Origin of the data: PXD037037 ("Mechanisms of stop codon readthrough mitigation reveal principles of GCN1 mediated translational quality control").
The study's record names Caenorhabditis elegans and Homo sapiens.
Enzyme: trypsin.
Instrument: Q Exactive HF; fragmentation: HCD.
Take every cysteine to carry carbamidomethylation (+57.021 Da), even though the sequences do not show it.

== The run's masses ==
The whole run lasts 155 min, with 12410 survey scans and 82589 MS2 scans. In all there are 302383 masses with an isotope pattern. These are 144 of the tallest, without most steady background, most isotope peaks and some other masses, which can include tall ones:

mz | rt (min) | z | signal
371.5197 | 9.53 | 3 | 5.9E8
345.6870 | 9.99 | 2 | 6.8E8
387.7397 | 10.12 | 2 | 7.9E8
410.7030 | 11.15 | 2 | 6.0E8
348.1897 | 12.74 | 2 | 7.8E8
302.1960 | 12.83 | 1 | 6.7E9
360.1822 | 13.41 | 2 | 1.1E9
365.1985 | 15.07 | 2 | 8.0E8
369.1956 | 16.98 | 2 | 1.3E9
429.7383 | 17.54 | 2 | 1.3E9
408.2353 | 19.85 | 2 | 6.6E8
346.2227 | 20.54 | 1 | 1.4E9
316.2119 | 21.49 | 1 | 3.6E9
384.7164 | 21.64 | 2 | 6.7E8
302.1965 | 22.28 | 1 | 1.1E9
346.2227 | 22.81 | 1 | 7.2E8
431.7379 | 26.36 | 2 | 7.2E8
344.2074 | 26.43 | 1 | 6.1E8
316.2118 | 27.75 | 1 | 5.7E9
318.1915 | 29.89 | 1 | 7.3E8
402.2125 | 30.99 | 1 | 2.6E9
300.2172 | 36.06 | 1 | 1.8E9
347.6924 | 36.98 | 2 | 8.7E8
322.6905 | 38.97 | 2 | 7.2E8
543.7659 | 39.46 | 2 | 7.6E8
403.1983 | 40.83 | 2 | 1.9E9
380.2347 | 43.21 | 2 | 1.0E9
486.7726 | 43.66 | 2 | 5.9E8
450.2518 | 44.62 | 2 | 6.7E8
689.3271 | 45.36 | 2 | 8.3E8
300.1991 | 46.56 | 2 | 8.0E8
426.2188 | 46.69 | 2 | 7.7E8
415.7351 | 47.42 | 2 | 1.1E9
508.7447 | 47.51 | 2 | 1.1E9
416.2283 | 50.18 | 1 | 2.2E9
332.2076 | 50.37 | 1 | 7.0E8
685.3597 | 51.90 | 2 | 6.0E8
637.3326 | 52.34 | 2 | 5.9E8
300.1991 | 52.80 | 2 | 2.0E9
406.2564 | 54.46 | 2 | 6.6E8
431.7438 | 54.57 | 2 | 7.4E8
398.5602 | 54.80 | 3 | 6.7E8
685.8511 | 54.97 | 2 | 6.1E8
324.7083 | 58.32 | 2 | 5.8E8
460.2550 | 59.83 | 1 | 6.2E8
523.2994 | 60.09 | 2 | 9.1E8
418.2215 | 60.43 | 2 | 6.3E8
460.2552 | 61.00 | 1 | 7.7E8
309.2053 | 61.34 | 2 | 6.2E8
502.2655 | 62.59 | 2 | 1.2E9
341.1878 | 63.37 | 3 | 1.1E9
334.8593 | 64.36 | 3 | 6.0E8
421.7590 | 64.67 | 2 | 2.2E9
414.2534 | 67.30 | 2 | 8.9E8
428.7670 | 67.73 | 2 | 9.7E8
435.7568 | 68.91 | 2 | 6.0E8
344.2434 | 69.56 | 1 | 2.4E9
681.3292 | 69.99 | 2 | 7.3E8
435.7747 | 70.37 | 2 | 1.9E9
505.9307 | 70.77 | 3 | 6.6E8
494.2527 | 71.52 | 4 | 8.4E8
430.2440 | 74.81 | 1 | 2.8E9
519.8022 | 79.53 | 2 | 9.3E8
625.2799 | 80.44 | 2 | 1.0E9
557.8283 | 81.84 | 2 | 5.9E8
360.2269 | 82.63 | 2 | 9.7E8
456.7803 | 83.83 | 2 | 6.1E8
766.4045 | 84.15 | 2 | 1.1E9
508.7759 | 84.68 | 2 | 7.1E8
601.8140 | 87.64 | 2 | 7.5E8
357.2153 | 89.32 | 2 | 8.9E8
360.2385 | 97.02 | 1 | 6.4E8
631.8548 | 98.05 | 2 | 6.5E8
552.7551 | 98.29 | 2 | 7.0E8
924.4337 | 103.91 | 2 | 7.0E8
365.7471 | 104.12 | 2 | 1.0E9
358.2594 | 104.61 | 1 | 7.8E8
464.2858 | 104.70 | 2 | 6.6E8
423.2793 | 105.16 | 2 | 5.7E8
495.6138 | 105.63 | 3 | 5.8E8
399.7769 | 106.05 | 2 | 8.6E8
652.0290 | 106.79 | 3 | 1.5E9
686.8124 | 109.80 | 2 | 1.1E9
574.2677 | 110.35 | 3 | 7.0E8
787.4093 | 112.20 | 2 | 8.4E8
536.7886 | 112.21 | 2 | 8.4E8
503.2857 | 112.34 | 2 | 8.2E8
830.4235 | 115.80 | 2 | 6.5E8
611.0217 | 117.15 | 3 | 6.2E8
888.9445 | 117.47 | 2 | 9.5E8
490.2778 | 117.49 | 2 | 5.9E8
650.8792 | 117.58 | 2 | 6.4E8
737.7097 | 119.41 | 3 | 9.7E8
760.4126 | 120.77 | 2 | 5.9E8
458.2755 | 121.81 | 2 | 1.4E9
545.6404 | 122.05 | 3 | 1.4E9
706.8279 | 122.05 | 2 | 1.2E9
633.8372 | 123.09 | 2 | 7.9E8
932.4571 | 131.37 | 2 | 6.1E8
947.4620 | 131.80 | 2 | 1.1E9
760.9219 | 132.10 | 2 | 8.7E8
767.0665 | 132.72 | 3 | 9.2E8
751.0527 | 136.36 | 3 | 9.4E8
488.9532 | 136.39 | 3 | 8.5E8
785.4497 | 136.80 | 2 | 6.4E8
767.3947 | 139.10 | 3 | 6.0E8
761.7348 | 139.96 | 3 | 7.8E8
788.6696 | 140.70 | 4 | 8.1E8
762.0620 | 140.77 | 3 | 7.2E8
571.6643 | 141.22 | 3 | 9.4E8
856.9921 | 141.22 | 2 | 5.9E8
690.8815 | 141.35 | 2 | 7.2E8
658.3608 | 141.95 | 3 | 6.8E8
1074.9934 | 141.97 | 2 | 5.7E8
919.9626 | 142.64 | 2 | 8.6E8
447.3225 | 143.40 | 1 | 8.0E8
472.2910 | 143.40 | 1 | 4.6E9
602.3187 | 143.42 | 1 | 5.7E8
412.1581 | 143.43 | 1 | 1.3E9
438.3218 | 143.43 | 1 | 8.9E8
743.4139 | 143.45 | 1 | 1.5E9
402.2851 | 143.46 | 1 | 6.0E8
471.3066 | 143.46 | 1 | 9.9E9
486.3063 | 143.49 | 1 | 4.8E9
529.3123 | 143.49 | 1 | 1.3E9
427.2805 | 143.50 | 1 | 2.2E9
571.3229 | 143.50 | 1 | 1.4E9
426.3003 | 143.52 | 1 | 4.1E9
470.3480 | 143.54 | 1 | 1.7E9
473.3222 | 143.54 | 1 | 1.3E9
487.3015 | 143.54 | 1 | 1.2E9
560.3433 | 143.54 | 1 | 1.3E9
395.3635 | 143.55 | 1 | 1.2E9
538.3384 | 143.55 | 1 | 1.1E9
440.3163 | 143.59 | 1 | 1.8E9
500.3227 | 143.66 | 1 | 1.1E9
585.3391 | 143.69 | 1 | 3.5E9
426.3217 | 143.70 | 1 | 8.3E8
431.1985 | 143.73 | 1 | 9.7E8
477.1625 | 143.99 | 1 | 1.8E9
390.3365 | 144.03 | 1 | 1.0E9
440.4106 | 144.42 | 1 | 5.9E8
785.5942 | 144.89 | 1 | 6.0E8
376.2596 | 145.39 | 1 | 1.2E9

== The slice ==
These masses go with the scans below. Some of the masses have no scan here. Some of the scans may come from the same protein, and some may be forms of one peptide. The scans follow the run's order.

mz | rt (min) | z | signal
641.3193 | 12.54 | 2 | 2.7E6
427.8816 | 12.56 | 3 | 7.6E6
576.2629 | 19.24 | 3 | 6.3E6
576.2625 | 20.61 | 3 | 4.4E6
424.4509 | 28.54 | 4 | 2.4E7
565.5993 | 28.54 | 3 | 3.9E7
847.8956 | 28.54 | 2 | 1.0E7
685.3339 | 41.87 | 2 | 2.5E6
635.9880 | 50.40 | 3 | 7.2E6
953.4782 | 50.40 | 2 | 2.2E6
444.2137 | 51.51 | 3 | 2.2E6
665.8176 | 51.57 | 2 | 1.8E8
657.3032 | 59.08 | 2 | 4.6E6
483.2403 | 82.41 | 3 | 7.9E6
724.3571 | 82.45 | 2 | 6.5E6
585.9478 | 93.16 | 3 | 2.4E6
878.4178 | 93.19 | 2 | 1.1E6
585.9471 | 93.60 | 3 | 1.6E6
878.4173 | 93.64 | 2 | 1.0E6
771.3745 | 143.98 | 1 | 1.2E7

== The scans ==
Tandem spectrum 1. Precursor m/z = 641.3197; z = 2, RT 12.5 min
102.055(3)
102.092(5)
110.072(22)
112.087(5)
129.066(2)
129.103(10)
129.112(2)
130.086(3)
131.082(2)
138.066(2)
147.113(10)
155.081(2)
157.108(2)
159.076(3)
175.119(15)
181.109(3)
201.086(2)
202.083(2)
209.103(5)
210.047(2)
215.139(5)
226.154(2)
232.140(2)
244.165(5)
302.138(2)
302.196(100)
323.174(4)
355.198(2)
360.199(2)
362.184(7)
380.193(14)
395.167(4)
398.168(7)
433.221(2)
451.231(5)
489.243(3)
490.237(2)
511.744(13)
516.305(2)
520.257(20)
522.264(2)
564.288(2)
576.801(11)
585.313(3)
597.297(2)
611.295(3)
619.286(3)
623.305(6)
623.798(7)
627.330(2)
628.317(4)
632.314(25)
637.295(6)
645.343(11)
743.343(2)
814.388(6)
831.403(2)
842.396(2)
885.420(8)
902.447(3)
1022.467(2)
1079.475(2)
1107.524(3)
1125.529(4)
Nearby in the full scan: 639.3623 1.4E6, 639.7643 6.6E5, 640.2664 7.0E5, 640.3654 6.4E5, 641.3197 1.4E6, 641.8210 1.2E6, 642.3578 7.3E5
Explained peaks:
ion	m/z
precursor-H2O^2	632.314
H immonium	110.072
y_9^2	520.257
y_1	175.119
b_3	380.193
y_9-NH3^2	511.744
y_5	645.343
y_10^2	576.801
y_8-NH3	885.420
b_3-H2O	362.184
y_7-NH3	814.388
b_6	637.295
internal HA	209.103
a_2	215.139
b_4	451.231
R-NH3 immonium	112.087
internal HAAD	395.167
y_5^2	323.174
y_5-NH3	628.317
a_1	102.055
y_8	902.447
internal HA-CO	181.109
b_10	1107.524
b_6-H2O	619.286
y_7	831.403
y_1-H2O	157.108
R immonium	129.112
b_4-H2O	433.221
b_5	522.264
y_6-NH3	743.343
y_5-H2O	627.330
y_4	516.305
y_9-NH3	1022.467
y_3	360.199
Sequence: ELHAADERANR (99%)

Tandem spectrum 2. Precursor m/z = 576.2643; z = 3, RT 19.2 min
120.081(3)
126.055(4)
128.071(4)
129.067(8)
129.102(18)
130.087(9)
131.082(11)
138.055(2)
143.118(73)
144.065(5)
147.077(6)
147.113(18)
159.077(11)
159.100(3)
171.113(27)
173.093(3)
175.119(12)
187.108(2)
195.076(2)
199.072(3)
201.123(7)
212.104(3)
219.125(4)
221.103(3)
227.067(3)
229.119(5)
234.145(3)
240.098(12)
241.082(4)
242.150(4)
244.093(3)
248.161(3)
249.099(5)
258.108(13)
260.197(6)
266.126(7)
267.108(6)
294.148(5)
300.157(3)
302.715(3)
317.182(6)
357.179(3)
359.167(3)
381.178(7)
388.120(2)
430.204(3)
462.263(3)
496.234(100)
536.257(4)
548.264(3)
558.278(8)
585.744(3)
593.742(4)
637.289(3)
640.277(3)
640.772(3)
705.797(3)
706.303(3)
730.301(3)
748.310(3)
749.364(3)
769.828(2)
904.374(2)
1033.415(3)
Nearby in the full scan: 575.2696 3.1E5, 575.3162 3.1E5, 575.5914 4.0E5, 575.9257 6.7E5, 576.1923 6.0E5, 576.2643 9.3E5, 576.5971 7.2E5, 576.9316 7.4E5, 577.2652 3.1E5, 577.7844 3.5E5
Explained peaks:
ion	m/z
a_2	143.118
b_2	171.113
y_1-H2O	129.102
y_1	147.113
y_1-NH3	130.087
y_3	381.178
y_3-CH4SO	317.182
y_2	294.148
y_9^2	593.742
y_8	1033.415
b_3	300.157
y_11-NH3^2 13C	706.303
internal VEQ	357.179
y_11-NH3^2	705.797
y_12-H2O^2	769.828
y_7	904.374
Sequence: AVEQLH[Oxidation]EEQEHSM[Oxidation]K (70%)

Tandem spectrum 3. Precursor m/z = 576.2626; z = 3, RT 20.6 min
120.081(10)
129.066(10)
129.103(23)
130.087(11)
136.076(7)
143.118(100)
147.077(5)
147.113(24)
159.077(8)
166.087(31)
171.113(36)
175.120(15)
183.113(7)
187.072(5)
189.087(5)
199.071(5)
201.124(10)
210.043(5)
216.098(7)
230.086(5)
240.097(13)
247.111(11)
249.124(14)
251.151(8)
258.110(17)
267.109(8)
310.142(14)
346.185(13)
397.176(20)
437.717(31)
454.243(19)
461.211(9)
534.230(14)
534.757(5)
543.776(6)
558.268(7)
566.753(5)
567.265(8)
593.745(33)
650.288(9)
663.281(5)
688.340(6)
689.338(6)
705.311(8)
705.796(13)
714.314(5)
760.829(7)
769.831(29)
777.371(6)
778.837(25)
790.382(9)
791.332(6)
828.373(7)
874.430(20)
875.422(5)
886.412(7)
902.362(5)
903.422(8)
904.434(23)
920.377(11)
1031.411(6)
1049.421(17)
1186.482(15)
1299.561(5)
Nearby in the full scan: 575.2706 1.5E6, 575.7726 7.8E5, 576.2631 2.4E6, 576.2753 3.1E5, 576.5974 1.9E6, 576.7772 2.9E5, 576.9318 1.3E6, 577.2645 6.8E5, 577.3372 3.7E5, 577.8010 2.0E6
Explained peaks:
ion	m/z
a_2	143.118
b_2	171.113
y_9^2	593.745
y_12-H2O^2	769.831
y_12^2	778.837
y_1	147.113
y_1-H2O	129.103
y_3	397.176
internal EQ	258.110
y_8	1049.421
y_9	1186.482
y_2	310.142
y_4	534.230
y_11-NH3^2	705.796
internal EQ-H2O	240.097
y_1-NH3	130.087
y_7	920.377
b_7-NH3	790.382
y_10^2	650.288
internal LH	251.151
internal HE	267.109
y_11-H2O^2	705.311
y_13^2	828.373
y_8-H2O	1031.411
y_6	791.332
y_11^2	714.314
y_7-H2O	902.362
y_10	1299.561
y_5	663.281
Sequence: AVEQLHEEQEHSM[Dioxidation]K (90%)

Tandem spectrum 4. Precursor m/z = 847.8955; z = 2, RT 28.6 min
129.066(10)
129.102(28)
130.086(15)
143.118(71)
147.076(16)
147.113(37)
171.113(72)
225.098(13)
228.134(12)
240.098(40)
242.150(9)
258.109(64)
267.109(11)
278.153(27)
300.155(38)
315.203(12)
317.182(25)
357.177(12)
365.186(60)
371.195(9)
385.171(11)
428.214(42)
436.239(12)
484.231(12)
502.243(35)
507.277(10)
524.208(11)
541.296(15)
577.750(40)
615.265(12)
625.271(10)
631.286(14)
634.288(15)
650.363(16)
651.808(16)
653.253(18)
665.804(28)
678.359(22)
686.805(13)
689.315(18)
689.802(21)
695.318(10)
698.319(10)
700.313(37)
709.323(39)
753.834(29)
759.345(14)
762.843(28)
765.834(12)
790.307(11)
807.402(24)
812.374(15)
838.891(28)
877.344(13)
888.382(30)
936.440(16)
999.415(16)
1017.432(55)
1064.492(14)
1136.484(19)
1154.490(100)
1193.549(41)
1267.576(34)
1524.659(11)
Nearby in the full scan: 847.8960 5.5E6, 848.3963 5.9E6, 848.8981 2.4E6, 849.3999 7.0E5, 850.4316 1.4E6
Compared with scan 3, this peptide measures about 31.99 Da lighter. The peaks in common include scan 3's b_2 and y_1. Moved by the same mass: that scan's y_2 to 278.153, y_3 to 365.186, y_4 to 502.243, y_5 to 631.286, y_6 to 759.345.
Explained peaks:
ion	m/z
y_9	1154.490
b_2	171.113
a_2	143.118
internal EQ	258.109
y_3	365.186
y_8	1017.432
b_4	428.214
b_10	1193.549
internal EQ-H2O	240.098
y_9^2	577.750
b_12^2	709.323
b_3	300.155
y_1	147.113
b_12-H2O^2	700.313
y_4	502.243
y_10	1267.576
y_7	888.382
y_12-H2O^2	753.834
precursor-H2O^2	838.891
b_11^2	665.804
y_1-H2O	129.102
y_12^2	762.843
y_2	278.153
b_7	807.402
b_6	678.359
y_11-NH3^2	689.802
y_9-H2O	1136.484
y_11-H2O^2	689.315
b_8	936.440
a_6	650.363
y_8-H2O	999.415
b_5	541.296
y_10^2	634.288
y_1-NH3	130.086
y_13^2	812.374
b_9	1064.492
y_6	759.345
y_5	631.286
internal HS	225.098
y_4-H2O	484.231
internal VEQ	357.177
b_13-H2O^2	765.834
y_12	1524.659
internal HE	267.109
internal HEEQ	524.208
y_11^2	698.319
internal QL	242.150
internal EQL	371.195
Sequence: AVEQLHEEQEHSMK (99%)

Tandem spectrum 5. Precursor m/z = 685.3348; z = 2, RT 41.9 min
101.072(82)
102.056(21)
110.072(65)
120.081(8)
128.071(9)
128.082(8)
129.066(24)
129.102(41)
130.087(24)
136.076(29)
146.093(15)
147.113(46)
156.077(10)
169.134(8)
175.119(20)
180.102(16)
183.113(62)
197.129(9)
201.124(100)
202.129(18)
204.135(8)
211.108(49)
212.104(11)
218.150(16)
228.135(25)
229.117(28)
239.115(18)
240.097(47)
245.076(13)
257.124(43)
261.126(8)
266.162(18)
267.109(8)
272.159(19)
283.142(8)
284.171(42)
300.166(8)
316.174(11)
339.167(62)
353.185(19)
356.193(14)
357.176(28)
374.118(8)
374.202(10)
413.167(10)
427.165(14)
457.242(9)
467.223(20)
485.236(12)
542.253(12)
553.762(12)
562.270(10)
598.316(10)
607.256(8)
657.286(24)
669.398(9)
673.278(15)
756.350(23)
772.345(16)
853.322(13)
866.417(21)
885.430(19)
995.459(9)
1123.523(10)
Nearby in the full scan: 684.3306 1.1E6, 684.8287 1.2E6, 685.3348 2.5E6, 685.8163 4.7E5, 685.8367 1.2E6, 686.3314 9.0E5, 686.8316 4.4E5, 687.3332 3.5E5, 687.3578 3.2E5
Explained peaks: nothing assigned
Sequence: no peptide assigned

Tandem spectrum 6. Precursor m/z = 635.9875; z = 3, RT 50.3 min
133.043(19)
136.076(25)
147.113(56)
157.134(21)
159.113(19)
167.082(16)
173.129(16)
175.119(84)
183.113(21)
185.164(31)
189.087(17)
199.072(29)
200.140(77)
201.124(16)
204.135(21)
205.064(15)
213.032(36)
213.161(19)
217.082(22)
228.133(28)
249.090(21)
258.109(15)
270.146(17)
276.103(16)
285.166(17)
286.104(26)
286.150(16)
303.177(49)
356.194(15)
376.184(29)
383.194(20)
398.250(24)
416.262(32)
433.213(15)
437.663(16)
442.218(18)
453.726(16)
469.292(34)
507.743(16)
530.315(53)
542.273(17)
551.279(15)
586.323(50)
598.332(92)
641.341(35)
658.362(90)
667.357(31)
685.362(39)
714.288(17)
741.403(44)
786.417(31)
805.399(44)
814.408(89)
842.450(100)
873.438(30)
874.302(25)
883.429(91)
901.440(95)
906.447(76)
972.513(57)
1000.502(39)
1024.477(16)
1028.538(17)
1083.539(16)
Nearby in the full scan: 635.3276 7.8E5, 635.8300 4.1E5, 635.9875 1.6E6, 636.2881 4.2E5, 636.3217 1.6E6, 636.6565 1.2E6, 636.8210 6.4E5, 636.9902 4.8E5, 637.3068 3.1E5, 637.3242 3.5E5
Explained peaks:
ion	m/z
y_7-CH4SO	842.450
b_8	901.440
b_5	598.332
b_8-H2O	883.429
y_5	658.362
b_7	814.408
y_1	175.119
internal NL-CO	200.140
y_7	906.447
a_9	972.513
y_2	303.177
y_6-CH4SO	741.403
y_6	805.399
b_9	1000.502
b_6	685.362
y_5-NH3	641.341
b_4	469.292
y_3	416.262
b_6-H2O	667.357
a_8	873.438
internal ES-H2O	199.072
internal NL	228.133
b_3	398.250
internal ES	217.082
internal TM[Oxidation]	249.090
internal VT-H2O	183.113
b_8-H2O^2	442.218
b_10-H2O^2	542.273
b_2	285.166
internal ES-CO	189.087
internal VT	201.124
y_2-NH3	286.150
b_10-H2O	1083.539
internal M[Oxidation]Q	276.103
internal VT-CO	173.129
y_7^2	453.726
b_10^2	551.279
internal QNL	356.194
Sequence: RQLAESESVTM[Oxidation]QNLQR (99%)

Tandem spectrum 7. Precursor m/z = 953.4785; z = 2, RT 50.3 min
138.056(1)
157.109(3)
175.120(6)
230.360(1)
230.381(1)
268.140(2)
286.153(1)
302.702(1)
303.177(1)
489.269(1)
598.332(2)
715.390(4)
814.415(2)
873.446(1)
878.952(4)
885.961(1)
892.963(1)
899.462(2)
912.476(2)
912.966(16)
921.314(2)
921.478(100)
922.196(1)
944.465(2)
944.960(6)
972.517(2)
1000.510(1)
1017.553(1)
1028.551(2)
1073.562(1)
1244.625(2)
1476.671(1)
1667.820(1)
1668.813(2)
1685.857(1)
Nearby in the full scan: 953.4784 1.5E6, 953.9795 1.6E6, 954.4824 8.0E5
Same neutral mass as scan 6, in a different charge state and at about the same time. The peaks in common include scan 6's b_5, b_7, b_9, y_1 and y_2.
Explained peaks:
ion	m/z
precursor-CH4SO^2	921.478
precursor-NH3^2	944.960
y_1	175.120
y_1-H2O	157.109
b_7	814.415
b_5	598.332
y_11-CH4SO	1244.625
y_9-CH4SO	1028.551
b_2-NH3	268.140
precursor-H2O^2	944.465
a_9	972.517
b_9	1000.510
y_15-CH4SO	1685.857
y_2-NH3	286.153
y_2	303.177
Sequence: RQLAESESVTM[Oxidation]QNLQR (90%)

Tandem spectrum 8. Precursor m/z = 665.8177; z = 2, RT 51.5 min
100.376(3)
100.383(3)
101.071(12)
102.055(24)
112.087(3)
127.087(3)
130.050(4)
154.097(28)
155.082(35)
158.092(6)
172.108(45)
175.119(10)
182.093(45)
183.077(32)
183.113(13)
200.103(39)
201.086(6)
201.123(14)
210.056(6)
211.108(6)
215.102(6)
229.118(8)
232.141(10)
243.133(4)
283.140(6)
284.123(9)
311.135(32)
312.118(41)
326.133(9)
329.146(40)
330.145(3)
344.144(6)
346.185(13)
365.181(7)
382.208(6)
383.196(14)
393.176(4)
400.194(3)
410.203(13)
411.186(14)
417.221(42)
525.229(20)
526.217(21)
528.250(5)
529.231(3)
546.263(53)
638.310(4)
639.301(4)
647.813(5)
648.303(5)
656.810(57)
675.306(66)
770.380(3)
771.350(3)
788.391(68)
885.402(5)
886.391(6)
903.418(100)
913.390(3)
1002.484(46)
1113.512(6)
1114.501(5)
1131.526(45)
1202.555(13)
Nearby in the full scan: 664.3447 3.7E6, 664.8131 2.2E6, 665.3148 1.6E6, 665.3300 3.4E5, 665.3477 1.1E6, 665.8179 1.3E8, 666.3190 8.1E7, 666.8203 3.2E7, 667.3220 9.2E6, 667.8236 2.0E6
Explained peaks:
ion	m/z
y_8	903.418
y_7	788.391
y_6	675.306
precursor-H2O^2	656.810
y_5	546.263
y_9	1002.484
y_10	1131.526
a_2	172.108
b_2-H2O	182.093
y_4	417.221
b_3-NH3	312.118
b_3	329.146
b_2	200.103
b_3-H2O	311.135
b_2-NH3	183.077
E immonium	102.055
b_5-NH3	526.217
b_5-H2O	525.229
b_4-NH3	411.186
internal EV-CO	201.123
y_11	1202.555
b_4-H2O	410.203
y_3	346.185
a_1	101.071
y_1	175.119
y_2	232.141
internal EVD-H2O	326.133
internal EV	229.118
y_10-H2O	1113.512
internal EVD	344.144
y_8-NH3	886.391
internal AE	201.086
internal EV-H2O	211.108
y_1-NH3	158.092
internal VD	215.102
y_8-H2O	885.402
y_5-H2O	528.250
y_10-NH3	1114.501
b_6-H2O	638.310
b_6-NH3	639.301
internal LE	243.133
y_7-H2O	770.380
y_4-NH3	400.194
R-NH3 immonium	112.087
y_5-NH3	529.231
Sequence: QAEVDLEEANGR (99%)

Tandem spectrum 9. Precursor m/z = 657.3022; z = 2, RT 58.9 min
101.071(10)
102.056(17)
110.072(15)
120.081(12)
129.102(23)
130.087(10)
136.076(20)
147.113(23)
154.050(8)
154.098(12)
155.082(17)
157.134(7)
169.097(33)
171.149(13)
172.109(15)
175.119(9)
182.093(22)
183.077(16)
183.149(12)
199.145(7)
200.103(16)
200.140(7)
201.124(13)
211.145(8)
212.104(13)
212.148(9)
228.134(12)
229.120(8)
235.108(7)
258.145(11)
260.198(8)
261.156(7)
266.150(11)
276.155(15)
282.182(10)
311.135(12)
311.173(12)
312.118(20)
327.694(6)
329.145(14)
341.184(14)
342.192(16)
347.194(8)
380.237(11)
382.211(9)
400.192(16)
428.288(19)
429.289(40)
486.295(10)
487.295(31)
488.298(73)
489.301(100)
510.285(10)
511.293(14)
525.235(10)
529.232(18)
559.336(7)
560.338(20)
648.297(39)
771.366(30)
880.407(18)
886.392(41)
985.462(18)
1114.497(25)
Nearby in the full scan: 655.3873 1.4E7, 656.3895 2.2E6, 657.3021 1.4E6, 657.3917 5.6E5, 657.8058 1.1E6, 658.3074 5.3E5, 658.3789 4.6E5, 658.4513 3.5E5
Relative to scan 8, this peptide measures about 17.03 Da lighter. The peaks in common include scan 8's b_2, b_3 and y_1. Moved by the same mass: scan 8's y_4 to 400.192, y_5 to 529.232, y_7 to 771.366, y_8 to 886.392, y_10 to 1114.497.
Explained peaks:
ion	m/z
y_8	886.392
precursor-H2O^2	648.297
y_7	771.366
y_10	1114.497
b_2-H2O	182.093
b_3-NH3	312.118
y_5	529.232
b_9	985.462
E immonium	102.056
b_2-NH3	183.077
y_4	400.192
b_2	200.103
a_2	172.109
b_3	329.145
b_3-H2O	311.135
a_1	101.071
b_5-H2O	525.235
y_1	175.119
Sequence: QAEVDLEEAN[Ammonia-loss]GR (70%)

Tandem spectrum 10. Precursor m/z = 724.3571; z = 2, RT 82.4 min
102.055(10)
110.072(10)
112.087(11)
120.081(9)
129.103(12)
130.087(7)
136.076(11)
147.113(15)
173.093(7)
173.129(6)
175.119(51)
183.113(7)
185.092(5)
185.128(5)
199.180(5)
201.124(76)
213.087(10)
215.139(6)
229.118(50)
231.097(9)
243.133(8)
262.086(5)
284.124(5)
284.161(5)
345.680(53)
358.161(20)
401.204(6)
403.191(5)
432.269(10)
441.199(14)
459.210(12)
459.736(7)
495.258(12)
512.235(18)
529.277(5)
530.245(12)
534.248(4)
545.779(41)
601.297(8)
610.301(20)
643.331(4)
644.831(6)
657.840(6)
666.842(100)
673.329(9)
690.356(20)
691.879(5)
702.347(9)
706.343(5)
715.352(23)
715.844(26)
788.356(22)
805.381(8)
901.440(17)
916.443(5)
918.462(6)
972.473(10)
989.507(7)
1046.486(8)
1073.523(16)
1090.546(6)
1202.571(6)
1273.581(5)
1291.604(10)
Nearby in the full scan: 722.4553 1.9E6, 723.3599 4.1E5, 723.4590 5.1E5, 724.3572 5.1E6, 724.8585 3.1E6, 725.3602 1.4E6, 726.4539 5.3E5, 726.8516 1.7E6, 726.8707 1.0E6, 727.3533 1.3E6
Explained peaks:
ion	m/z
y_11^2	666.842
a_2	201.124
y_1	175.119
b_2	229.118
y_9^2	545.779
precursor-NH3^2	715.844
precursor-H2O^2	715.352
y_6-NH3	788.356
b_3	358.161
y_10^2	610.301
y_5	690.356
b_5-H2O	512.235
y_7-NH3	901.440
y_9-NH3	1073.523
b_4-H2O	441.199
b_4	459.210
y_8^2	495.258
b_5	530.245
R-NH3 immonium	112.087
y_8-NH3	972.473
E immonium	102.055
y_3	432.269
internal ET-H2O	213.087
y_5-NH3	673.329
internal ET	231.097
y_10-H2O^2	601.297
internal LE	243.133
y_6	805.381
y_7^2	459.736
internal TA	173.093
y_8	989.507
y_10-NH3	1202.571
y_11-H2O^2	657.840
y_7	918.462
y_9	1090.546
internal TALD	401.204
internal LE-CO	215.139
y_6^2	403.191
b_11	1273.581
internal AL	185.128
b_6	643.331
Sequence: DLETALDEETRR (99%)

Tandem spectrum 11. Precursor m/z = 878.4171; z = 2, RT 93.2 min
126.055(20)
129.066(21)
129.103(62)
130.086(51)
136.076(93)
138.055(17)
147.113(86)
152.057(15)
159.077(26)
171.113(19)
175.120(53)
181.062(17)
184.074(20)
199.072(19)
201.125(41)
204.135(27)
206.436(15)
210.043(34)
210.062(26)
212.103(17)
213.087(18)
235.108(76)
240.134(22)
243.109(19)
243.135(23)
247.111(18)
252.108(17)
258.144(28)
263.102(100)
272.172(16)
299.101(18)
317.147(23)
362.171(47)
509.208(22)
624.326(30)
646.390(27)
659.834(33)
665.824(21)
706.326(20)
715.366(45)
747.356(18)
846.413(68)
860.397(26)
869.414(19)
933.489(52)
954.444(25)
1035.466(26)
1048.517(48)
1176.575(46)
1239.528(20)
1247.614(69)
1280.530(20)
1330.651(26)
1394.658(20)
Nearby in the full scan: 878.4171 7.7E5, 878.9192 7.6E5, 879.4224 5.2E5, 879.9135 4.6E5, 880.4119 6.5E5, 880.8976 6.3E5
Explained peaks:
ion	m/z
b_2	263.102
y_1	147.113
a_2	235.108
y_11	1247.614
precursor-CH4SO^2	846.413
y_1-H2O	129.103
y_8	933.489
y_1-NH3	130.086
y_9	1048.517
b_3	362.171
y_10	1176.575
y_13-CH4SO^2	715.366
y_11^2	624.326
y_2-H2O	258.144
y_5	646.390
y_12-CH4SO	1330.651
b_4	509.208
y_12	1394.658
precursor-H2O^2	869.414
y_13^2	747.356
internal VM[Oxidation]	247.111
Sequence: N[Deamidated]FVM[Oxidation]AQDTADRLTEK (95%)

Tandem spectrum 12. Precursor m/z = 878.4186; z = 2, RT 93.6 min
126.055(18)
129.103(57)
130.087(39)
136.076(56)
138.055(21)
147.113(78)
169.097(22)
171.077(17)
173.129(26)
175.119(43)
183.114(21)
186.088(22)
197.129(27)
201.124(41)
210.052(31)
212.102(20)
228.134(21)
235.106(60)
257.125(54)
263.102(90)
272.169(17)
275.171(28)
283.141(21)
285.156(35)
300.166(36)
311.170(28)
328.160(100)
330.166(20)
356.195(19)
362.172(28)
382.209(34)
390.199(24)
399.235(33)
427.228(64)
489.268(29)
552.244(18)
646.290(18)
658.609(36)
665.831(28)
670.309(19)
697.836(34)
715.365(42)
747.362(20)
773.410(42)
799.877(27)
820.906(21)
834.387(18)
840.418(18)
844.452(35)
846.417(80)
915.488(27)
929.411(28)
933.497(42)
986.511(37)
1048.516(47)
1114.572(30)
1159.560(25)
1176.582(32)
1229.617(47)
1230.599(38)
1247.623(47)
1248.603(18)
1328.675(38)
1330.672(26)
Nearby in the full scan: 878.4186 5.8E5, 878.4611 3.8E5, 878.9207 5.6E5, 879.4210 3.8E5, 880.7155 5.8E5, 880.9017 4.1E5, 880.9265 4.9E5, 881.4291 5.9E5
The same precursor as scan 11 and at about the same time. Shared peaks include that scan's b_2, b_3, y_1, y_8, y_9, y_10, y_11 and y_13^2.
Explained peaks:
ion	m/z
b_2	263.102
precursor-CH4SO^2	846.417
y_1	147.113
a_2	235.106
y_1-H2O	129.103
y_9	1048.516
y_11	1247.623
y_11-H2O	1229.617
y_13-CH4SO^2	715.365
y_8	933.497
y_1-NH3	130.087
y_11-NH3	1230.599
y_12^2	697.836
y_10	1176.582
b_3	362.172
y_12-CH4SO^2	665.831
y_8-H2O	915.488
y_10-NH3	1159.560
y_14^2	820.906
y_13^2	747.362
Sequence: N[Deamidated]FVM[Oxidation]AQDTADRLTEK (98%)

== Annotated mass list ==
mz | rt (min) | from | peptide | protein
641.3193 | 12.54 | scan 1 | ELHAADERANR | unc-15
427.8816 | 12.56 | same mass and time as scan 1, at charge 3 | ELHAADERANR | unc-15
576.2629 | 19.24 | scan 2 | AVEQLH[Oxidation]EEQEHSM[Oxidation]K (uncertain) | unc-15, if the peptide is right
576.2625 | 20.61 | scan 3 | AVEQLHEEQEHSM[Dioxidation]K | unc-15
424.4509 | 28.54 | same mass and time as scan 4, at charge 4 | AVEQLHEEQEHSMK | unc-15
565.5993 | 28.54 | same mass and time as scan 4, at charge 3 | AVEQLHEEQEHSMK | unc-15
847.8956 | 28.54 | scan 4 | AVEQLHEEQEHSMK | unc-15
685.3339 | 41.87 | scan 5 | unlabelled | -
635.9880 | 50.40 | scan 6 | RQLAESESVTM[Oxidation]QNLQR | unc-15
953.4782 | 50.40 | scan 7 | RQLAESESVTM[Oxidation]QNLQR | unc-15
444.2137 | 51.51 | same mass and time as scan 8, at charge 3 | QAEVDLEEANGR | unc-15
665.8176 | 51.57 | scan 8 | QAEVDLEEANGR | unc-15
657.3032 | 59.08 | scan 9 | QAEVDLEEAN[Ammonia-loss]GR (uncertain) | unc-15, if the peptide is right
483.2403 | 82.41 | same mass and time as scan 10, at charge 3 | DLETALDEETRR | unc-15
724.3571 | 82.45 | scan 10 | DLETALDEETRR | unc-15
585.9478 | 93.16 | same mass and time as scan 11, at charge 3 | N[Deamidated]FVM[Oxidation]AQDTADRLTEK | unc-15
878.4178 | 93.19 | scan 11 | N[Deamidated]FVM[Oxidation]AQDTADRLTEK | unc-15
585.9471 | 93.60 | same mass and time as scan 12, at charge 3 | N[Deamidated]FVM[Oxidation]AQDTADRLTEK | unc-15
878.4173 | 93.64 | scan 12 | N[Deamidated]FVM[Oxidation]AQDTADRLTEK | unc-15
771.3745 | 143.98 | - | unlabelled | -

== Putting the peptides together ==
- Scans 1, 3, 4, 6, 7, 8, 10, 11 and 12: 6 peptides of Paramyosin (unc-15, P10567). These scans cover residues 629-640, 675-685, 693-706, 749-760, 788-802 and 808-823 of its 872 residues. Scans 2 and 9 may belong here too.